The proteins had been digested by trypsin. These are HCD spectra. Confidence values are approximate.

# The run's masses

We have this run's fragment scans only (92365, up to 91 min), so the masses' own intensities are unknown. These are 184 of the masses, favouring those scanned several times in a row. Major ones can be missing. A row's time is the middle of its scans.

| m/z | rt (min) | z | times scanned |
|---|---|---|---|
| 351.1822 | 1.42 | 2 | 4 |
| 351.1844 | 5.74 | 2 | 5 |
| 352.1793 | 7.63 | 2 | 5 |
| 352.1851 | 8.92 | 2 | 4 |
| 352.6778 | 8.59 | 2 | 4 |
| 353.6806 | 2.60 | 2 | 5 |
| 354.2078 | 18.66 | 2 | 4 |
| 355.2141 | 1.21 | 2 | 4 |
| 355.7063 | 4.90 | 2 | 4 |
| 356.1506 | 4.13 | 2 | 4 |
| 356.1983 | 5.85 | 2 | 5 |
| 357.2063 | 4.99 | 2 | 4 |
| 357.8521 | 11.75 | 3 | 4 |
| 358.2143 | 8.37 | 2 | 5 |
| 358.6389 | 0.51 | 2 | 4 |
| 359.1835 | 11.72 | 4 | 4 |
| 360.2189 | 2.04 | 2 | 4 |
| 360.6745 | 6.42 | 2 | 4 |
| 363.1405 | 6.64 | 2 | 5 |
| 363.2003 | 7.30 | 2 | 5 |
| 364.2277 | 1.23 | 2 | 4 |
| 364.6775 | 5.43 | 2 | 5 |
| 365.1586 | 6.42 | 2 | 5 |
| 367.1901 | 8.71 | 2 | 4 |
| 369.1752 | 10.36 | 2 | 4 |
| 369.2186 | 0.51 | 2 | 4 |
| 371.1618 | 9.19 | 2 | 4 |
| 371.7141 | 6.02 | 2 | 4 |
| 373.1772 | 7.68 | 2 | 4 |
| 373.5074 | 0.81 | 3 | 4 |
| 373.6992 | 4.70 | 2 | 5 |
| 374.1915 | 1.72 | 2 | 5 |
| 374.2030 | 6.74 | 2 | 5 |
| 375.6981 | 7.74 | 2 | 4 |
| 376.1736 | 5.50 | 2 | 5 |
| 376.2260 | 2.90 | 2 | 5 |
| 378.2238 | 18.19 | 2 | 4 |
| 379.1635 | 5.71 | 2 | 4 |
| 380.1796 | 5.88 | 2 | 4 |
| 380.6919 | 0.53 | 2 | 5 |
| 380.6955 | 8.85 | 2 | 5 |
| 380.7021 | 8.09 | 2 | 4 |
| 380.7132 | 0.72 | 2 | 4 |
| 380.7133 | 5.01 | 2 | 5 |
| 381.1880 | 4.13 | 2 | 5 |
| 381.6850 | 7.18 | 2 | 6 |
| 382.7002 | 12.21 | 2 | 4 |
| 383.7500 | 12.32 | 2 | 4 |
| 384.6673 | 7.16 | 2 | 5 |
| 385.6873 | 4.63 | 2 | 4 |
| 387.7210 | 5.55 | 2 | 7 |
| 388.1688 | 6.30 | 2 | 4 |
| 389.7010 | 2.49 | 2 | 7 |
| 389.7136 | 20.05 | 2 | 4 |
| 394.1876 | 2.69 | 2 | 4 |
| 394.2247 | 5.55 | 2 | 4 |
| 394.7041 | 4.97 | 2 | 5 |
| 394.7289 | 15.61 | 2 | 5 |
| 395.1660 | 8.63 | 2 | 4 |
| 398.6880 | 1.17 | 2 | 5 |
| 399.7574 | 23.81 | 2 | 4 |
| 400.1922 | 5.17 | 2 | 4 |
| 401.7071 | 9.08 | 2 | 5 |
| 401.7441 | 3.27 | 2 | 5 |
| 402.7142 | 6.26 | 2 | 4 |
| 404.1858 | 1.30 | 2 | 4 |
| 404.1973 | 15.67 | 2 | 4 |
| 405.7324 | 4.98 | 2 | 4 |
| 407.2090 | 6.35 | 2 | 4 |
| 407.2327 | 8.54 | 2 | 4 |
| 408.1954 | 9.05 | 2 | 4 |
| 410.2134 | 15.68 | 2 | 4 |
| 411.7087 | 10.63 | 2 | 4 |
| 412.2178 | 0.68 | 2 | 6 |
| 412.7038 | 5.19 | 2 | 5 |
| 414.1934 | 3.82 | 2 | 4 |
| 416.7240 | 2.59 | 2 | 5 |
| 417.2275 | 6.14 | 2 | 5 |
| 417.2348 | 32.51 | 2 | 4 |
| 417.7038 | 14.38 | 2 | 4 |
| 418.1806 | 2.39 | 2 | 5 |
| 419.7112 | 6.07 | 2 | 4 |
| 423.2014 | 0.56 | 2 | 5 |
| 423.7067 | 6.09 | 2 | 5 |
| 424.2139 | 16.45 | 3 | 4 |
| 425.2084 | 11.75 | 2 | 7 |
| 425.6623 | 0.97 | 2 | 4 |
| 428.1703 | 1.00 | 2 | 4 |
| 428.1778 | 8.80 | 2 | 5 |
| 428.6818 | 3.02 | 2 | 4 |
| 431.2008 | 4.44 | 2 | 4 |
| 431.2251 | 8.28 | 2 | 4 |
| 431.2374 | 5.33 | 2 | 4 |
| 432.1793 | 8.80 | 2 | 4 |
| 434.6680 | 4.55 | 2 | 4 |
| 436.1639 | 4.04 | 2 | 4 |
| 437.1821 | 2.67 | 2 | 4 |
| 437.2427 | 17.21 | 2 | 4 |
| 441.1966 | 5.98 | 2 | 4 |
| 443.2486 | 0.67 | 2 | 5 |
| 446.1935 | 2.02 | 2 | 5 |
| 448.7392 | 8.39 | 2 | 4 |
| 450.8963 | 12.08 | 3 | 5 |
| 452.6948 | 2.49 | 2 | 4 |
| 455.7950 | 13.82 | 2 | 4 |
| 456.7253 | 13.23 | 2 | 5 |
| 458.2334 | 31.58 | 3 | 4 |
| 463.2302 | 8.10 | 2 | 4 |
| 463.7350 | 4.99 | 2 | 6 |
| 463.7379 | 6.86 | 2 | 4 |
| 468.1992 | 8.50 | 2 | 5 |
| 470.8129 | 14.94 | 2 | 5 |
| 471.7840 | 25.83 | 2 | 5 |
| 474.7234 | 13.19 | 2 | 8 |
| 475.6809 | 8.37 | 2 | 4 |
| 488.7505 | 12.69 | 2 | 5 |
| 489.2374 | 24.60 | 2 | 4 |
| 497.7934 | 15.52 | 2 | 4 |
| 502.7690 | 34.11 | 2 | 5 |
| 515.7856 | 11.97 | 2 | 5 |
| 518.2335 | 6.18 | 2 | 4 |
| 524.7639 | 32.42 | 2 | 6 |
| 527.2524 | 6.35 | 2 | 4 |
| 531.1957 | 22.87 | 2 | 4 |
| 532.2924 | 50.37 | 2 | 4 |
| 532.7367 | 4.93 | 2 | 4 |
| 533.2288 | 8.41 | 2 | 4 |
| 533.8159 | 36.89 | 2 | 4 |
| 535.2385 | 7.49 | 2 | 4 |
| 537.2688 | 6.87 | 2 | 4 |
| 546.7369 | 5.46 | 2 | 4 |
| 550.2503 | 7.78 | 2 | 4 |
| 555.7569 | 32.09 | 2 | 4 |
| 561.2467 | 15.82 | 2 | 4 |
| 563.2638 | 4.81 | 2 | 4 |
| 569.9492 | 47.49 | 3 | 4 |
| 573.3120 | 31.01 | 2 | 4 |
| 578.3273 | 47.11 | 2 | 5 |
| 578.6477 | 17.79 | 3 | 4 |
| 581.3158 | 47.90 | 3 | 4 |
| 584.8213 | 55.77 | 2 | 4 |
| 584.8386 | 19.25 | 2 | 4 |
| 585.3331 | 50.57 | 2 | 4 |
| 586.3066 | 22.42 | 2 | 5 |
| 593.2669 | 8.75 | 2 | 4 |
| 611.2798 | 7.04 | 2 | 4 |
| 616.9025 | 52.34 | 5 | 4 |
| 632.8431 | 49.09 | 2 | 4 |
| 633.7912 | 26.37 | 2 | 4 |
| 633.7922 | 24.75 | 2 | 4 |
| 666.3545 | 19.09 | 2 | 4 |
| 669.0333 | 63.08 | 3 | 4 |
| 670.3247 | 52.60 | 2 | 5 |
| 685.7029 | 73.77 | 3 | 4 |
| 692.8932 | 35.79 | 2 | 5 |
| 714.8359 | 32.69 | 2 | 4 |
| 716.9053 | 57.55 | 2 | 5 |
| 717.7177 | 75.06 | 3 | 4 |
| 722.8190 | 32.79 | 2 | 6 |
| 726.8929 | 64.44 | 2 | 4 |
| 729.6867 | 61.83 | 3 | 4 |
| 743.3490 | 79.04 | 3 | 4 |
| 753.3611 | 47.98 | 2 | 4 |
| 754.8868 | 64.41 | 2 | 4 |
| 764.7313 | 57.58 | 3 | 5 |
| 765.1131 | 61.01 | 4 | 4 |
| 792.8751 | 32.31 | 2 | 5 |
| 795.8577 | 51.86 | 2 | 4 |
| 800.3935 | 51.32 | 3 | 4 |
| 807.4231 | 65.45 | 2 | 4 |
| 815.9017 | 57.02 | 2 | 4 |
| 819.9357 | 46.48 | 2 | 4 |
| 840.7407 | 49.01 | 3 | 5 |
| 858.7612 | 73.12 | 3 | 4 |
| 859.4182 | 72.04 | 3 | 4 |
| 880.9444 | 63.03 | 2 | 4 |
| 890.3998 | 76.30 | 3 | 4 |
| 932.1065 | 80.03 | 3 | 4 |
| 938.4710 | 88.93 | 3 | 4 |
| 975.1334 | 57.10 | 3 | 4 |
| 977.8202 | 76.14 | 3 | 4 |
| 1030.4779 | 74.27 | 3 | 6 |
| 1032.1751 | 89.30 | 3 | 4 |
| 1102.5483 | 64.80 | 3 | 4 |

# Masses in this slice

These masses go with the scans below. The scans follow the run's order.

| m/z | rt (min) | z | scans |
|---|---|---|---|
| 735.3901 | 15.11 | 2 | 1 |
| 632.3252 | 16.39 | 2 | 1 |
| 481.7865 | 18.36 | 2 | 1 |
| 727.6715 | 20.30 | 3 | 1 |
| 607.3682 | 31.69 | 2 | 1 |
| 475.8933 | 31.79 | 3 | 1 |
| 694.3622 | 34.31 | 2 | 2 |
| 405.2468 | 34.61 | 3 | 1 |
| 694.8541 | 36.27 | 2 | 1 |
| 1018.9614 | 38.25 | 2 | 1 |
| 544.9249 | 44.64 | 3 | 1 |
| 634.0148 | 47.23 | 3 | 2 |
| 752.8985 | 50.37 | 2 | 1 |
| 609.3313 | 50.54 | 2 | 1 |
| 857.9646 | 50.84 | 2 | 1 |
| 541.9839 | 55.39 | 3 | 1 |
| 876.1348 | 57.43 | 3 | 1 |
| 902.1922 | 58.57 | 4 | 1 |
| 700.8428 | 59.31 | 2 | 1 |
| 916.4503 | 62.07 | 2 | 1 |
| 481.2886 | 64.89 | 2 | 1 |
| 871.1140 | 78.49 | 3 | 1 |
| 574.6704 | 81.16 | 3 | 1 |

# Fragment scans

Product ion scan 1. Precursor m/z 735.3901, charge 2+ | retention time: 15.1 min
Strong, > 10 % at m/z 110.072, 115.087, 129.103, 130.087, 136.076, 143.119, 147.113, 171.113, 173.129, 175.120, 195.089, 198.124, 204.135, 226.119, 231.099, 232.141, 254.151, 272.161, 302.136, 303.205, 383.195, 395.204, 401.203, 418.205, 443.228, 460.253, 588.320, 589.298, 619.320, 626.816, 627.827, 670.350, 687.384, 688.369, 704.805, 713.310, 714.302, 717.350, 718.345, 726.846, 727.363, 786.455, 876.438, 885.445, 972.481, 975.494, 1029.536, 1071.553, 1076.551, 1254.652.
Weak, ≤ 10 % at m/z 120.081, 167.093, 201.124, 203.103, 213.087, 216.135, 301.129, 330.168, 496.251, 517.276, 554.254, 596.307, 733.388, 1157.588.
Sequences that fit:
#1 SKPQGGEVVAVGEGR (prob. 99%)
Peak identities:
175.120	y1
232.141	y2
418.205	y4
517.276	y5
588.320	y6
687.384	y7
786.455	y8
1029.536	y11
1157.588	y12
1254.652	y13
627.827	y13^2
216.135	b2
670.350	y7-NH3
619.320	y13-NH3^2
198.124	b2-H2O
383.195	b8-H2O^2

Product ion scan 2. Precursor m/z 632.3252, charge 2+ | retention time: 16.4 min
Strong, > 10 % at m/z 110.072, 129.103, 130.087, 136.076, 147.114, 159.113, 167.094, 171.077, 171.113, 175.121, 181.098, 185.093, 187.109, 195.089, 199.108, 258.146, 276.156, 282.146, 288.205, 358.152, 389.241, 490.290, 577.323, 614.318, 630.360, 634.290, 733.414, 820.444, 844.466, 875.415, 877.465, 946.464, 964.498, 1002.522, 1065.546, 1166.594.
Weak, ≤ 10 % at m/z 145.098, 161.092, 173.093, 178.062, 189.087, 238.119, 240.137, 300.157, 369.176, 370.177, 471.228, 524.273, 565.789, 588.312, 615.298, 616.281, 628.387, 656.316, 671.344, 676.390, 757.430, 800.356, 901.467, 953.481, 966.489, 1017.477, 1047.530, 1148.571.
Sequences that fit:
#1 PTTSGSGVSTLEK (prob. 99%)
Peak identities:
147.114	y1
276.156	y2
389.241	y3
490.290	y4
577.323	y5
676.390	y6
733.414	y7
820.444	y8
877.465	y9
964.498	y10
1065.546	y11
1166.594	y12
199.108	b2
300.157	b3
875.415	b10
129.103	y1-H2O
130.087	y1-NH3
258.146	y2-H2O
1047.530	y11-H2O
524.273	y11-H2O^2
181.098	b2-H2O
282.146	b3-H2O
369.176	b4-H2O
171.113	a2
159.113	VS-CO internal
161.092	TS-CO internal
171.077	TS-H2O internal
187.109	VS internal
189.087	TS internal

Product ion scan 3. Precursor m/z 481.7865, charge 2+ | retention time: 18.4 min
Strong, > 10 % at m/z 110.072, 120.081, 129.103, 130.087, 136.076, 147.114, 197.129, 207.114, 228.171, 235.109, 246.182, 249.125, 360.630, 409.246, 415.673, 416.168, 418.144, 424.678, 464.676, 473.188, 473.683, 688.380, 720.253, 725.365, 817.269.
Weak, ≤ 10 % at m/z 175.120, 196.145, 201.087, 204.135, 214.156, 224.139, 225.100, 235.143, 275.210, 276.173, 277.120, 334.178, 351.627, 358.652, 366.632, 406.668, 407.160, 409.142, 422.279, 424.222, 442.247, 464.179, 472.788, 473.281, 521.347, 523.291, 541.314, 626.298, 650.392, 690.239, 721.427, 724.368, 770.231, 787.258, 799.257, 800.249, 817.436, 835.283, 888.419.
Sequences that fit:
#1 QLAEVFKK (prob. 99%)
Peak identities:
147.114	y1
275.210	y2
422.279	y3
521.347	y4
650.392	y5
721.427	y6
688.380	b6
129.103	y1-H2O
130.087	y1-NH3
409.246	y7-NH3^2
224.139	b2-H2O
424.222	b4-H2O
523.291	b5-H2O
214.156	a2
472.788	prec-H2O^2
473.281	prec-NH3^2
120.081	immonium F

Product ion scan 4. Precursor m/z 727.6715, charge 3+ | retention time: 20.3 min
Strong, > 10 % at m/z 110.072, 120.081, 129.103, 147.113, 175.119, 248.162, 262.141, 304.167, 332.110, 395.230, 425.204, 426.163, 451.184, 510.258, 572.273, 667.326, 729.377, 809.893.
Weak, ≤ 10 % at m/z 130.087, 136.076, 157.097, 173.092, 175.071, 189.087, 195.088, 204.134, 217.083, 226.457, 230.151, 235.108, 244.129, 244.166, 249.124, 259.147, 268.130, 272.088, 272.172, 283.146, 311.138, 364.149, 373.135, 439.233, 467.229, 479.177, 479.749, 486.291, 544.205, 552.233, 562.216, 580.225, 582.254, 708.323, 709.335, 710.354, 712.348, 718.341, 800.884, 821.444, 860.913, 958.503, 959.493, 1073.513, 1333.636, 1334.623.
Sequences that fit:
#1 DSSTATPSTPYDHGAGHINPR (prob. 90%)
Peak identities:
175.119	y1
272.172	y2
821.444	y8
958.503	y9
479.749	y9^2
1073.513	y10
1333.636	y12
667.326	y12^2
809.893	y15^2
709.335	y13-NH3^2
800.884	y15-H2O^2
272.088	b3-H2O
373.135	b4-H2O
175.071	a2
110.072	immonium H
136.076	immonium Y

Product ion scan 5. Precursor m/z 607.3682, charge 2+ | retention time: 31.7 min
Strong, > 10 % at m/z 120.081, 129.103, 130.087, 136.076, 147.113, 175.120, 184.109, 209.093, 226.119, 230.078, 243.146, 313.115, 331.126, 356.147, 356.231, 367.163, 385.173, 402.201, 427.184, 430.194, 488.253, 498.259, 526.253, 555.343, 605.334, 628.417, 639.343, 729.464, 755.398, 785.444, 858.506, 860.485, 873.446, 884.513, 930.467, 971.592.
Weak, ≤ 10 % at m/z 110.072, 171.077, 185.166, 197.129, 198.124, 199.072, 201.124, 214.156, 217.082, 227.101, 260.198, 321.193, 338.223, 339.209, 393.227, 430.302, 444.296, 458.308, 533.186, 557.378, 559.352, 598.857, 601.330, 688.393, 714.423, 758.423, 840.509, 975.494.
Sequences that fit:
#1 NKLETAIGVLR (prob. 99%)
Peak identities:
175.120	y1
444.296	y4
557.378	y5
628.417	y6
729.464	y7
858.506	y8
971.592	y9
243.146	b2
356.231	b3
226.119	b2-NH3
338.223	b3-H2O
639.343	b6-H2O
598.857	prec-NH3^2
Further peaks fit a co-eluting peptide: TDNVPEEAVIK/2 at m/z 607.82, with y1 147.113, b2 217.082, y2 260.198, b3 331.126, b4 430.194, y4 430.302, y5 559.352, y6 688.393, y7 785.444, y8 884.513

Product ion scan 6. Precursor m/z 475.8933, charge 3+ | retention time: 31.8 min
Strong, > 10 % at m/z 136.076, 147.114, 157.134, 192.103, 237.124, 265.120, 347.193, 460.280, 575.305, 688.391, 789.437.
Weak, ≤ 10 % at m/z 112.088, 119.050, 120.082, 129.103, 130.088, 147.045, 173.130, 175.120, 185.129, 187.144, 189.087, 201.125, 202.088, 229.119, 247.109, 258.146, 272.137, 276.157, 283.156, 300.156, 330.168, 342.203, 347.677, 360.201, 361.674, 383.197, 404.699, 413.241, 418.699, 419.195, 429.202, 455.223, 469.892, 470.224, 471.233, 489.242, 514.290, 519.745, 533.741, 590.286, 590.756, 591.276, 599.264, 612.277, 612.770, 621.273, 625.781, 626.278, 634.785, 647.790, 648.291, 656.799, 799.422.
Sequences that fit:
#1 LASIGLENTEANR with a calcium ion in place of two protons (+37.947 Da) (unlocalised) (prob. 40%)
Peak identities:
175.120	y1
360.201	y3
489.242	y4
590.286	y5
621.273	y11^2
656.799	y12^2
185.129	b2
272.137	y2-NH3
471.233	y4-H2O
612.277	y11-H2O^2
612.770	y11-NH3^2
647.790	y12-H2O^2
648.291	y12-NH3^2
157.134	a2
469.892	prec-H2O^3
470.224	prec-NH3^3
112.088	immonium R-NH3

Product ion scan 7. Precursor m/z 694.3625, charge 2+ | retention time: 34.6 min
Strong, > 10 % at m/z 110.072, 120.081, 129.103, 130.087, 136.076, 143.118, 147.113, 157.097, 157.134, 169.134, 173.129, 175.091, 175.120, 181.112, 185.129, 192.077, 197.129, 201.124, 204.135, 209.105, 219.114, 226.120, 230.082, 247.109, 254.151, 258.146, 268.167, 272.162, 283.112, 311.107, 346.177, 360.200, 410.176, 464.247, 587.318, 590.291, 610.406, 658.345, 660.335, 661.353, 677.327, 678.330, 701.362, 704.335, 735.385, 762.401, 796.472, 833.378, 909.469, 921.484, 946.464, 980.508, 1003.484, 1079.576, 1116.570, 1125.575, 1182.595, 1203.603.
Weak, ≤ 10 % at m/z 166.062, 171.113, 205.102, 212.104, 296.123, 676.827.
Sequences that fit:
#1 LASIGLENTEANR (prob. 99%)
Peak identities:
175.120	y1
360.200	y3
590.291	y5
704.335	y6
833.378	y7
946.464	y8
1003.484	y9
1116.570	y10
1203.603	y11
185.129	b2
272.162	b3
254.151	b3-H2O
157.134	a2
258.146	SIG internal

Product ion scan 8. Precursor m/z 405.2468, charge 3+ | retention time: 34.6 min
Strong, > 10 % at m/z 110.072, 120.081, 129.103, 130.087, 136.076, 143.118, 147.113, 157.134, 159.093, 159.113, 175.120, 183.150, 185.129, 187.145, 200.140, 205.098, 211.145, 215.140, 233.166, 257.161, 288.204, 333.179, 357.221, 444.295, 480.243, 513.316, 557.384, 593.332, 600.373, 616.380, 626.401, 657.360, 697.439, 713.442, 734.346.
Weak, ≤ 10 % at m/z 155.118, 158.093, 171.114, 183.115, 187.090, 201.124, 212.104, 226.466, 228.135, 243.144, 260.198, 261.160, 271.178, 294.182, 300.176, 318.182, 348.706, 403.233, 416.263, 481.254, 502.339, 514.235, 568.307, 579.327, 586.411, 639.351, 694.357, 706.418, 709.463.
Same neutral mass as scan 5, at another charge, but 3 min later. Shared peaks include that scan's b2, y1, y4 and y5.
Sequences that fit:
#1 NKLETAIGVLR (prob. 98%)
Peak identities:
175.120	y1
288.204	y2
444.295	y4
557.384	y5
243.144	b2
657.360	b6
158.093	y1-NH3
271.178	y2-NH3
568.307	b5-H2O
639.351	b6-H2O

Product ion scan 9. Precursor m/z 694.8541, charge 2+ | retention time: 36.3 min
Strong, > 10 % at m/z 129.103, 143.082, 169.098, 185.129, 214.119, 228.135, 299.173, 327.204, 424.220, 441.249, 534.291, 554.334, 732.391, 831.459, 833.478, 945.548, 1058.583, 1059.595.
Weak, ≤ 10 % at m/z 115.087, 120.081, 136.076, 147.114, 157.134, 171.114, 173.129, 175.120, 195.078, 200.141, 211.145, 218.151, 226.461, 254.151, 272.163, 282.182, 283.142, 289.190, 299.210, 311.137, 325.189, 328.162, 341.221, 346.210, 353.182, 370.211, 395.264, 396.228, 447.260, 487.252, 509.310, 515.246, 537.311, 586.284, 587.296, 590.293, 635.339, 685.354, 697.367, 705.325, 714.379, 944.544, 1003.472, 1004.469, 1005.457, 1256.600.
Against scan 7, the neutral mass is about 0.98 Da heavier. Recurring here: that scan's b2, b3, y1 and y5. Shifted by that mass: that scan's y6 to 705.325, y9 to 1004.469.
Sequences that fit:
#1 LASIGLEN[+0.9840]TEANR (prob. 70%)
Peak identities:
175.120	y1
590.293	y5
705.325	y6
1004.469	y9
185.129	b2
272.163	b3
254.151	b3-H2O
157.134	a2

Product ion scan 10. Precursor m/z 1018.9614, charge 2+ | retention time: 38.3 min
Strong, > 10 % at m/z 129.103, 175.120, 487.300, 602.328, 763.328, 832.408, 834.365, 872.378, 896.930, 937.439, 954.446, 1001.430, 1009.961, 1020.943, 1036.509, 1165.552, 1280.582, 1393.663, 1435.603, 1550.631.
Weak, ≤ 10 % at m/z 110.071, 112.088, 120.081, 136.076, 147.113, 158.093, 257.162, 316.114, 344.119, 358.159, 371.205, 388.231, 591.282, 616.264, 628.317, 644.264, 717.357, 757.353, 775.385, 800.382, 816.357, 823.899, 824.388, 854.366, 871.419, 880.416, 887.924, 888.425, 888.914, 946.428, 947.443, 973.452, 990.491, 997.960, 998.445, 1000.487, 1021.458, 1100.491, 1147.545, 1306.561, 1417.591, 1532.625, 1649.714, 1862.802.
Sequences that fit:
#1 EDENRLDEVGYDDVGGVR (prob. 99%)
Peak identities:
175.120	y1
388.231	y4
487.300	y5
602.328	y6
717.357	y7
880.416	y8
937.439	y9
1036.509	y10
1165.552	y11
1280.582	y12
1393.663	y13
775.385	y14^2
832.408	y15^2
896.930	y16^2
954.446	y17^2
644.264	b5
757.353	b6
872.378	b7
1001.430	b8
1100.491	b9
1435.603	b12
1550.631	b13
1862.802	b17
158.093	y1-NH3
257.162	y2-NH3
371.205	y4-NH3
1147.545	y11-H2O
823.899	y15-NH3^2
887.924	y16-H2O^2
888.425	y16-NH3^2
854.366	b7-H2O
1417.591	b12-H2O
1532.625	b13-H2O
1009.961	prec-H2O^2
358.159	LDE internal
112.088	immonium R-NH3
136.076	immonium Y

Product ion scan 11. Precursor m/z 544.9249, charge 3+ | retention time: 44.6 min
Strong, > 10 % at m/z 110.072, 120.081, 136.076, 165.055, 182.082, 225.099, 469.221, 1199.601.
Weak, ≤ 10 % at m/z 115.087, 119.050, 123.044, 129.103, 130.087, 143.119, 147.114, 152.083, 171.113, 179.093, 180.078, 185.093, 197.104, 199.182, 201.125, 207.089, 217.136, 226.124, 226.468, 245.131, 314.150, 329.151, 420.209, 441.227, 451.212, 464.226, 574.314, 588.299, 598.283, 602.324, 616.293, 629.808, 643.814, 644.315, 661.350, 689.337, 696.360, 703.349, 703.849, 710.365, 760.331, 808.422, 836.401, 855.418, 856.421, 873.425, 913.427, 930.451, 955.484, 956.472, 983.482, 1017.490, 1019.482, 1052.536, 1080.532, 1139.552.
Sequences that fit:
#1 HSPFFSGYRPQFY (prob. 99%)
Peak identities:
182.082	y1
329.151	y2
710.365	y5
873.425	y6
930.451	y7
1017.490	y8
225.099	b2
469.221	b4
616.293	b5
913.427	y7-NH3
207.089	b2-H2O
451.212	b4-H2O
598.283	b5-H2O
643.814	b11-H2O^2
197.104	a2
441.227	a4
588.299	a5
185.093	SP internal
217.136	PF-CO internal
245.131	PF internal
464.226	SGYR internal
110.072	immonium H
120.081	immonium F
136.076	immonium Y
644.315	b11-H2O^2+i

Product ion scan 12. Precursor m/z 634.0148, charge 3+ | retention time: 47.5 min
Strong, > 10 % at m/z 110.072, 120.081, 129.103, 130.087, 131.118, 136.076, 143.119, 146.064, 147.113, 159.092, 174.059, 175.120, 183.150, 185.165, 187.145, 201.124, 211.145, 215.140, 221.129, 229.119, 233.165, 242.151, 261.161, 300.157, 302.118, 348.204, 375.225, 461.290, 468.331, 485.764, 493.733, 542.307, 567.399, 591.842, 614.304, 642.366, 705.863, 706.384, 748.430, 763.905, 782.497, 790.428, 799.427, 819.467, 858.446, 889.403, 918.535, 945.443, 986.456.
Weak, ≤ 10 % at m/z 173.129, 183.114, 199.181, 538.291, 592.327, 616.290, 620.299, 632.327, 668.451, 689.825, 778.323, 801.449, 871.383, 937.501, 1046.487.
Sequences that fit:
#1 IQVIPLHLPPGDTSQER (prob. 90%)
Peak identities:
175.120	y1
620.299	y5
889.403	y8
986.456	y9
493.733	y9^2
242.151	b2
790.428	b15-NH3^2
110.072	immonium H

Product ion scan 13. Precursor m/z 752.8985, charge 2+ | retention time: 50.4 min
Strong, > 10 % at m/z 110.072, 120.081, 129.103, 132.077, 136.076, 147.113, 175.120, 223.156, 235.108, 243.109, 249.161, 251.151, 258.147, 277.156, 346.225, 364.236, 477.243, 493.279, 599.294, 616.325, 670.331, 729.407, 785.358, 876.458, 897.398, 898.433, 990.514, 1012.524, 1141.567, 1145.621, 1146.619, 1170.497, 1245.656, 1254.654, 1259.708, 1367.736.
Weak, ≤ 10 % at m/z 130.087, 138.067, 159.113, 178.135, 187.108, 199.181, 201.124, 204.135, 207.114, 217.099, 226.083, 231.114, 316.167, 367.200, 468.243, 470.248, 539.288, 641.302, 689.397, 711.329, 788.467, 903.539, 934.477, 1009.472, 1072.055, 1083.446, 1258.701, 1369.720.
Sequences that fit: unknown

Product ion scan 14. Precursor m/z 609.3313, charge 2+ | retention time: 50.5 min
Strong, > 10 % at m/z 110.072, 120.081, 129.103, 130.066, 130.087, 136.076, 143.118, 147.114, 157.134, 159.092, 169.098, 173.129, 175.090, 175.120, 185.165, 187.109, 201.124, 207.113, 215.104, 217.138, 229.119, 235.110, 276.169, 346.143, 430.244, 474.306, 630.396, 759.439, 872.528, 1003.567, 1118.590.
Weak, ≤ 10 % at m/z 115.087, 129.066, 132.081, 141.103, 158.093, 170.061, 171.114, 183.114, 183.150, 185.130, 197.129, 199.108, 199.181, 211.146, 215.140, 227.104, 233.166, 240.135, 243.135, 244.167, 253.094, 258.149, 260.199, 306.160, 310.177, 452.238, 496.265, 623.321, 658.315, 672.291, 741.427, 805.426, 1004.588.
Sequences that fit:
#1 VDMLEGVTVVR (prob. 99%)
Peak identities:
175.120	y1
474.306	y4
630.396	y6
759.439	y7
872.528	y8
1003.567	y9
1118.590	y10
215.104	b2
346.143	b3
158.093	y1-NH3
741.427	y7-H2O
187.109	a2

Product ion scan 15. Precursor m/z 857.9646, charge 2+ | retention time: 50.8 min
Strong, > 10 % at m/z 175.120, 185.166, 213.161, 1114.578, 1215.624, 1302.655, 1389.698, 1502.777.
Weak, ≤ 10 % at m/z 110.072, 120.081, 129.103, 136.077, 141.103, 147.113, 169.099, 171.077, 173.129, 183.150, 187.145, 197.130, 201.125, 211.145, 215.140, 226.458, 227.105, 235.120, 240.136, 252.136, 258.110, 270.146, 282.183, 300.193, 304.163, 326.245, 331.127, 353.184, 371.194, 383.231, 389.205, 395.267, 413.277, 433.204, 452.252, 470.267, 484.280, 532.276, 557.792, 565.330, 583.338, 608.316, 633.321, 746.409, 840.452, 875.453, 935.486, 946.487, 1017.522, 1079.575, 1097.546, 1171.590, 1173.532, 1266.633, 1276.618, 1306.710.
Sequences that fit:
#1 LVLSSTPAAELTVEER (prob. 99%)
Peak identities:
175.120	y1
304.163	y2
433.204	y3
532.276	y4
633.321	y5
746.409	y6
875.453	y7
946.487	y8
1017.522	y9
1114.578	y10
557.792	y10^2
1215.624	y11
608.316	y11^2
1302.655	y12
1389.698	y13
1502.777	y14
213.161	b2
326.245	b3
413.277	b4
1097.546	y10-NH3
395.267	b4-H2O
185.166	a2
141.103	PA-CO internal
169.099	PA internal
173.129	LS-CO internal
187.145	LT-CO internal
197.130	LT-H2O internal
201.125	LS internal
215.140	LT internal
240.136	PAA internal
252.136	TPA-H2O internal
270.146	TPA internal
282.183	VLS-H2O internal
300.193	VLS internal
389.205	LSST internal

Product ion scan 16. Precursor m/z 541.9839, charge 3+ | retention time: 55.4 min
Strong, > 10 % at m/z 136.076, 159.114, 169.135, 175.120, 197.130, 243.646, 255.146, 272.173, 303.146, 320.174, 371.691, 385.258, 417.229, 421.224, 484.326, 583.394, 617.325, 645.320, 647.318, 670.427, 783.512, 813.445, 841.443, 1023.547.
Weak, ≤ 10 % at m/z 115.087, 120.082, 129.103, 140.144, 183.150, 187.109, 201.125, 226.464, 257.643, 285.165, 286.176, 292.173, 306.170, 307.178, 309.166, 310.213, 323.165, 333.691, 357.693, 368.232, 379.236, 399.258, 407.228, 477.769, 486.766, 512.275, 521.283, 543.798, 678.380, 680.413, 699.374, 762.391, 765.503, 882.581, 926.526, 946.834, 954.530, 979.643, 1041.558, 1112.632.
Sequences that fit:
#1 YRPPMPVLSVVIPR (prob. 99%)
Peak identities:
175.120	y1
272.173	y2
385.258	y3
484.326	y4
583.394	y5
670.427	y6
783.512	y7
882.581	y8
979.643	y9
320.174	b2
417.229	b3
257.643	b4^2
645.320	b5
323.165	b5^2
371.691	b6^2
841.443	b7
421.224	b7^2
954.530	b8
477.769	b8^2
1041.558	b9
521.283	b9^2
255.146	y2-NH3
368.232	y3-NH3
765.503	y7-H2O
303.146	b2-NH3
1023.547	b9-H2O
512.275	b9-H2O^2
617.325	a5
813.445	a7
926.526	a8
159.114	SV-CO internal
169.135	PV-CO internal
187.109	SV internal
197.130	PV internal
201.125	LS internal
286.176	SVV internal
310.213	PVL internal
136.076	immonium Y

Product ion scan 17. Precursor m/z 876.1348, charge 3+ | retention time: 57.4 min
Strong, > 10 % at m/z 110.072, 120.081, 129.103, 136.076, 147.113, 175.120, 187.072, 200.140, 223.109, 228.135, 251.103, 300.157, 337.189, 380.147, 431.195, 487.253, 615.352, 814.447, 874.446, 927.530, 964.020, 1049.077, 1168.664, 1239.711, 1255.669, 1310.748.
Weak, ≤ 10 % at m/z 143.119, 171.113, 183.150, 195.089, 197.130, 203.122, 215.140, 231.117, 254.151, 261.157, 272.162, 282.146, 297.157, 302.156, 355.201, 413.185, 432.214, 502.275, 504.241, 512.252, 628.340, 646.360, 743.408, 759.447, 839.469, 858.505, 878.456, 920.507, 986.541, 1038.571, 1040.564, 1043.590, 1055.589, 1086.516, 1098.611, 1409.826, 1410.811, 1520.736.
Sequences that fit:
#1 EGLMVGISSGANTVAALQLAQKPENK (prob. 99%)
Peak identities:
147.113	y1
261.157	y2
487.253	y4
615.352	y5
743.408	y6
814.447	y7
927.530	y8
1055.589	y9
1168.664	y10
1239.711	y11
1310.748	y12
1409.826	y13
920.507	y18^2
964.020	y19^2
1049.077	y21^2
1098.611	y22^2
187.072	b2
300.157	b3
431.195	b4
874.446	b9
129.103	y1-H2O
1038.571	y9-NH3
839.469	y16-H2O^2
1040.564	y21-NH3^2
282.146	b3-H2O
413.185	b4-H2O
512.252	b5-H2O
272.162	a3
143.119	GL-CO internal
171.113	GL internal
203.122	MV-CO internal
231.117	MV internal
302.156	GLM internal
337.189	KPE-H2O internal
355.201	KPE internal

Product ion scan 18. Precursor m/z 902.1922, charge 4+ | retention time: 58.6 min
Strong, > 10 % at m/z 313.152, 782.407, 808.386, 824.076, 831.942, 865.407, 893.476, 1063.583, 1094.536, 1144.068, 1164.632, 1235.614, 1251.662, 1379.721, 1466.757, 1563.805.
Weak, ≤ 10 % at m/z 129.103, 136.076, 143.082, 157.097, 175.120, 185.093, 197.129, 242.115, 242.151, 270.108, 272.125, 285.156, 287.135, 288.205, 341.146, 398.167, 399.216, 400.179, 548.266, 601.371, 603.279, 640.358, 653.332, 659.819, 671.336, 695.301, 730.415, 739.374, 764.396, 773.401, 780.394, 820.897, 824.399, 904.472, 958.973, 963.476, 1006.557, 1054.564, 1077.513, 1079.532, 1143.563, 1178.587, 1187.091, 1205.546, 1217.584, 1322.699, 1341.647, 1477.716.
Sequences that fit:
#1 IHEEEGIGPDQLVGDVLYYGDNHSEVVQLHSR via the M+1 peak (prob. 90%)
Peak identities:
175.120	y1
399.216	y3
640.358	y5
1054.564	y9
653.332	y11^2
1477.716	y13
739.374	y13^2
820.897	y14^2
958.973	y16^2
1094.536	y19^2
1144.068	y20^2
695.301	b6
808.386	b7
865.407	b8
1205.546	b11
603.279	b11^2
659.819	b12^2
780.394	a7
270.108	GPD internal
272.125	VGD internal
341.146	PDQ internal
398.167	GPDQ internal
136.076	immonium Y
Further peaks fit a co-eluting peptide: AAVPSGASTGIYEALELR/2 at m/z 902.97, with b2 143.082, b3 242.151, y2 288.205, y5 601.371, y6 730.415, y7 893.476, y8 1006.557, y9 1063.583, y10 1164.632, y11 1251.662, y12 1322.699, y13 1379.721, y14 1466.757, y15 1563.805

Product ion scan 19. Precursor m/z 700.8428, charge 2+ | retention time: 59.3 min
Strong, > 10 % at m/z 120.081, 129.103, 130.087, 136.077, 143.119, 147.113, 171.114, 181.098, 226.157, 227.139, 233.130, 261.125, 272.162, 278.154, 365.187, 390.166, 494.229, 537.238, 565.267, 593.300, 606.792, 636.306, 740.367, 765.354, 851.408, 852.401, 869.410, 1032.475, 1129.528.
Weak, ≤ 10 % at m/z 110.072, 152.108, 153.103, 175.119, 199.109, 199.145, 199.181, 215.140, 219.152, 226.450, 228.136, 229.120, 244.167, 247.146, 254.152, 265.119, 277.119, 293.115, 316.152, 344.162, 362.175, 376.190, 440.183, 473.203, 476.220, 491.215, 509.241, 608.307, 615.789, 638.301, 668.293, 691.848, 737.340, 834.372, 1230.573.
Sequences that fit:
#1 GLTPYEFVESMK (prob. 99%)
Peak identities:
147.113	y1
278.154	y2
365.187	y3
494.229	y4
593.300	y5
740.367	y6
869.410	y7
1032.475	y8
1129.528	y9
565.267	y9^2
1230.573	y10
615.789	y10^2
171.114	b2
272.162	b3
129.103	y1-H2O
130.087	y1-NH3
261.125	y2-NH3
476.220	y4-H2O
362.175	y6-NH3^2
851.408	y7-H2O
606.792	y10-H2O^2
153.103	b2-H2O
254.152	b3-H2O
143.119	a2
244.167	a3
181.098	TP-H2O internal
199.109	TP internal
215.140	LT internal
219.152	FV-CO internal
229.120	VE internal
247.146	FV internal
265.119	YE-CO internal
277.119	EF internal
293.115	YE internal
316.152	VES internal
376.190	EFV internal
390.166	PYE internal
440.183	YEF internal
491.215	TPYE internal
537.238	PYEF internal
636.306	PYEFV internal
120.081	immonium F
136.077	immonium Y

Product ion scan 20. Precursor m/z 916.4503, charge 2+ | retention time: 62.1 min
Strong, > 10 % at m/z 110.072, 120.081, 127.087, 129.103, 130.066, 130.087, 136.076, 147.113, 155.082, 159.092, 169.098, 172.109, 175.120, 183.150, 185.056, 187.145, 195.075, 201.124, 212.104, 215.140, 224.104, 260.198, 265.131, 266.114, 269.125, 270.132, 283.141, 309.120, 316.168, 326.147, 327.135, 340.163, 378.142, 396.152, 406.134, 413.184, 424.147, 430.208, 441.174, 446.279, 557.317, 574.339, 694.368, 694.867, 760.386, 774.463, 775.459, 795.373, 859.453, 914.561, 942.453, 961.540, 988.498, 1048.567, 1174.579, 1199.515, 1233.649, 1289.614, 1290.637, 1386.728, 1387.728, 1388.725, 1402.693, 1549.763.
Sequences that fit:
#1 NPAFLDWEVNEQLEK (prob. 98%)
Peak identities:
147.113	y1
760.386	y6
859.453	y7
988.498	y8
1174.579	y9
1289.614	y10
1402.693	y11
1549.763	y12
212.104	b2
283.141	b3
430.208	b4
129.103	y1-H2O
130.087	y1-NH3
195.075	b2-NH3
265.131	b3-H2O
266.114	b3-NH3
413.184	b4-NH3
316.168	PAF internal
120.081	immonium F
159.092	immonium W

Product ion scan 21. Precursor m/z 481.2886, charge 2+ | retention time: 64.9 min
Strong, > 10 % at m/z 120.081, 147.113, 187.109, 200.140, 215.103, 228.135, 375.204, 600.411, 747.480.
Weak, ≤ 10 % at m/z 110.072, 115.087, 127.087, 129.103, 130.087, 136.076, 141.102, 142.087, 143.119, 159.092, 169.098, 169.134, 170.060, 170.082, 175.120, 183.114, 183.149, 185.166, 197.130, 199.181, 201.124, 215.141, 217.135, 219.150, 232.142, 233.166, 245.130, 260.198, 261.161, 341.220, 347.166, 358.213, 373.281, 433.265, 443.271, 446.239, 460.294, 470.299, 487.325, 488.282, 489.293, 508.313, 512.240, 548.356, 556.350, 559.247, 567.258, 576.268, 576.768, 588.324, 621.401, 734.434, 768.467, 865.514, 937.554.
Sequences that fit:
#1 DVFINLLK (prob. 50%)
#2 DVFLNILK (prob. 50%)
These differ only by I and L, which have the same mass.
Peak identities, taking the likeliest candidate:
147.113	y1
260.198	y2
373.281	y3
487.325	y4
600.411	y5
747.480	y6
215.103	b2
129.103	y1-H2O
130.087	y1-NH3
470.299	y4-NH3
187.109	a2
200.140	IN-CO internal
228.135	IN internal
233.166	FI-CO internal
261.161	FI internal
341.220	INL internal
375.204	FIN internal
120.081	immonium F

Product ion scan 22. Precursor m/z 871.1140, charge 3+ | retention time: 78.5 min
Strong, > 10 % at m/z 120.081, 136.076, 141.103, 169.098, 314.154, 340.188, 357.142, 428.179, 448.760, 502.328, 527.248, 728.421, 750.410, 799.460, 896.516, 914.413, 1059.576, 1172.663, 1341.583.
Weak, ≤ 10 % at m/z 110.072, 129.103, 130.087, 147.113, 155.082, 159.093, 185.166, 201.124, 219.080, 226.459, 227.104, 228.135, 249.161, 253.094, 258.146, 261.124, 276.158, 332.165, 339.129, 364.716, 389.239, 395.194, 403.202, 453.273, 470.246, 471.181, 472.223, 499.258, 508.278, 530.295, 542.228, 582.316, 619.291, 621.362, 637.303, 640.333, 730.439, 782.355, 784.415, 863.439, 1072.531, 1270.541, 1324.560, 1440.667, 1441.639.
Sequences that fit:
#1 MSIASFYNPGSDAVIYPAPQLLEK (prob. 90%)
Peak identities:
147.113	y1
276.158	y2
389.239	y3
502.328	y4
219.080	b2
332.165	b3
403.202	b4
637.303	b6
914.413	b8
1270.541	b12
1341.583	b13
129.103	y1-H2O
130.087	y1-NH3
258.146	y2-H2O
314.154	b3-H2O
472.223	b5-H2O
619.291	b6-H2O
782.355	b7-H2O
1324.560	b13-NH3
357.142	PGSD internal
428.179	PGSDA internal
527.248	PGSDAV internal
120.081	immonium F
136.076	immonium Y

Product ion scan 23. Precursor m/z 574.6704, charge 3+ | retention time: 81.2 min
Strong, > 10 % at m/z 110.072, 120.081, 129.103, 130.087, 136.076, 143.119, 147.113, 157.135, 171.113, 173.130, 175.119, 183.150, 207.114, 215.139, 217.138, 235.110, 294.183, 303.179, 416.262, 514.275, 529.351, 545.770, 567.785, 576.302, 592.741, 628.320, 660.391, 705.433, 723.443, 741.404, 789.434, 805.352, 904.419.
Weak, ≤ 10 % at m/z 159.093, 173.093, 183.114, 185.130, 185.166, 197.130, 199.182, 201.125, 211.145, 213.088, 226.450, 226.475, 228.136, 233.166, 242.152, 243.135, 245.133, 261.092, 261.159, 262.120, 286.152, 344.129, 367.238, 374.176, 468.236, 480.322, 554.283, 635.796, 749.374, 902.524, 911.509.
Sequences that fit:
#1 LPLGVVGSPLEMILQR (prob. 99%)
Peak identities:
175.119	y1
303.179	y2
416.262	y3
529.351	y4
660.391	y5
789.434	y6
902.524	y7
211.145	b2
480.322	b5
723.443	b8
286.152	y2-NH3
705.433	b8-H2O
183.150	a2
367.238	PLGV internal
374.176	LEM internal

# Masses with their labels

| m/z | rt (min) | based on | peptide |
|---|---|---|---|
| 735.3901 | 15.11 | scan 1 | SKPQGGEVVAVGEGR |
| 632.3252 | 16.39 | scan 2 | PTTSGSGVSTLEK |
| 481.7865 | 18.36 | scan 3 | QLAEVFKK |
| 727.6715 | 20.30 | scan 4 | DSSTATPSTPYDHGAGHINPR |
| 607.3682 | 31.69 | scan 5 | NKLETAIGVLR |
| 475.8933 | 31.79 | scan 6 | LASIGLENTEANR + a calcium ion in place of two protons (+37.947 Da) (site open) (only a guess) |
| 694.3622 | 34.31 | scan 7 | LASIGLENTEANR |
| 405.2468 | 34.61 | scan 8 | NKLETAIGVLR |
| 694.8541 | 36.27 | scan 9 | LASIGLEN[+0.9840]TEANR (uncertain) |
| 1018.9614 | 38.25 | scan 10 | EDENRLDEVGYDDVGGVR |
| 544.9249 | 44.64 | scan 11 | HSPFFSGYRPQFY |
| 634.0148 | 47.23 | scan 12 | IQVIPLHLPPGDTSQER |
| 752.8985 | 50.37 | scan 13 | unknown |
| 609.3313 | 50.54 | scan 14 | VDMLEGVTVVR |
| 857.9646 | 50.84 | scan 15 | LVLSSTPAAELTVEER |
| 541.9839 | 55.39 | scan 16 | YRPPMPVLSVVIPR |
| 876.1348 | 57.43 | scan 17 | EGLMVGISSGANTVAALQLAQKPENK |
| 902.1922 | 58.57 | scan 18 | IHEEEGIGPDQLVGDVLYYGDNHSEVVQLHSR via the M+1 peak |
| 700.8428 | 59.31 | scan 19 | GLTPYEFVESMK |
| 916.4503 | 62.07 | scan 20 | NPAFLDWEVNEQLEK |
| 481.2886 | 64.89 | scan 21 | DVFINLLK (I or L uncertain) |
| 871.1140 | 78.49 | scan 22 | MSIASFYNPGSDAVIYPAPQLLEK |
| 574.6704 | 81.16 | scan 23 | LPLGVVGSPLEMILQR |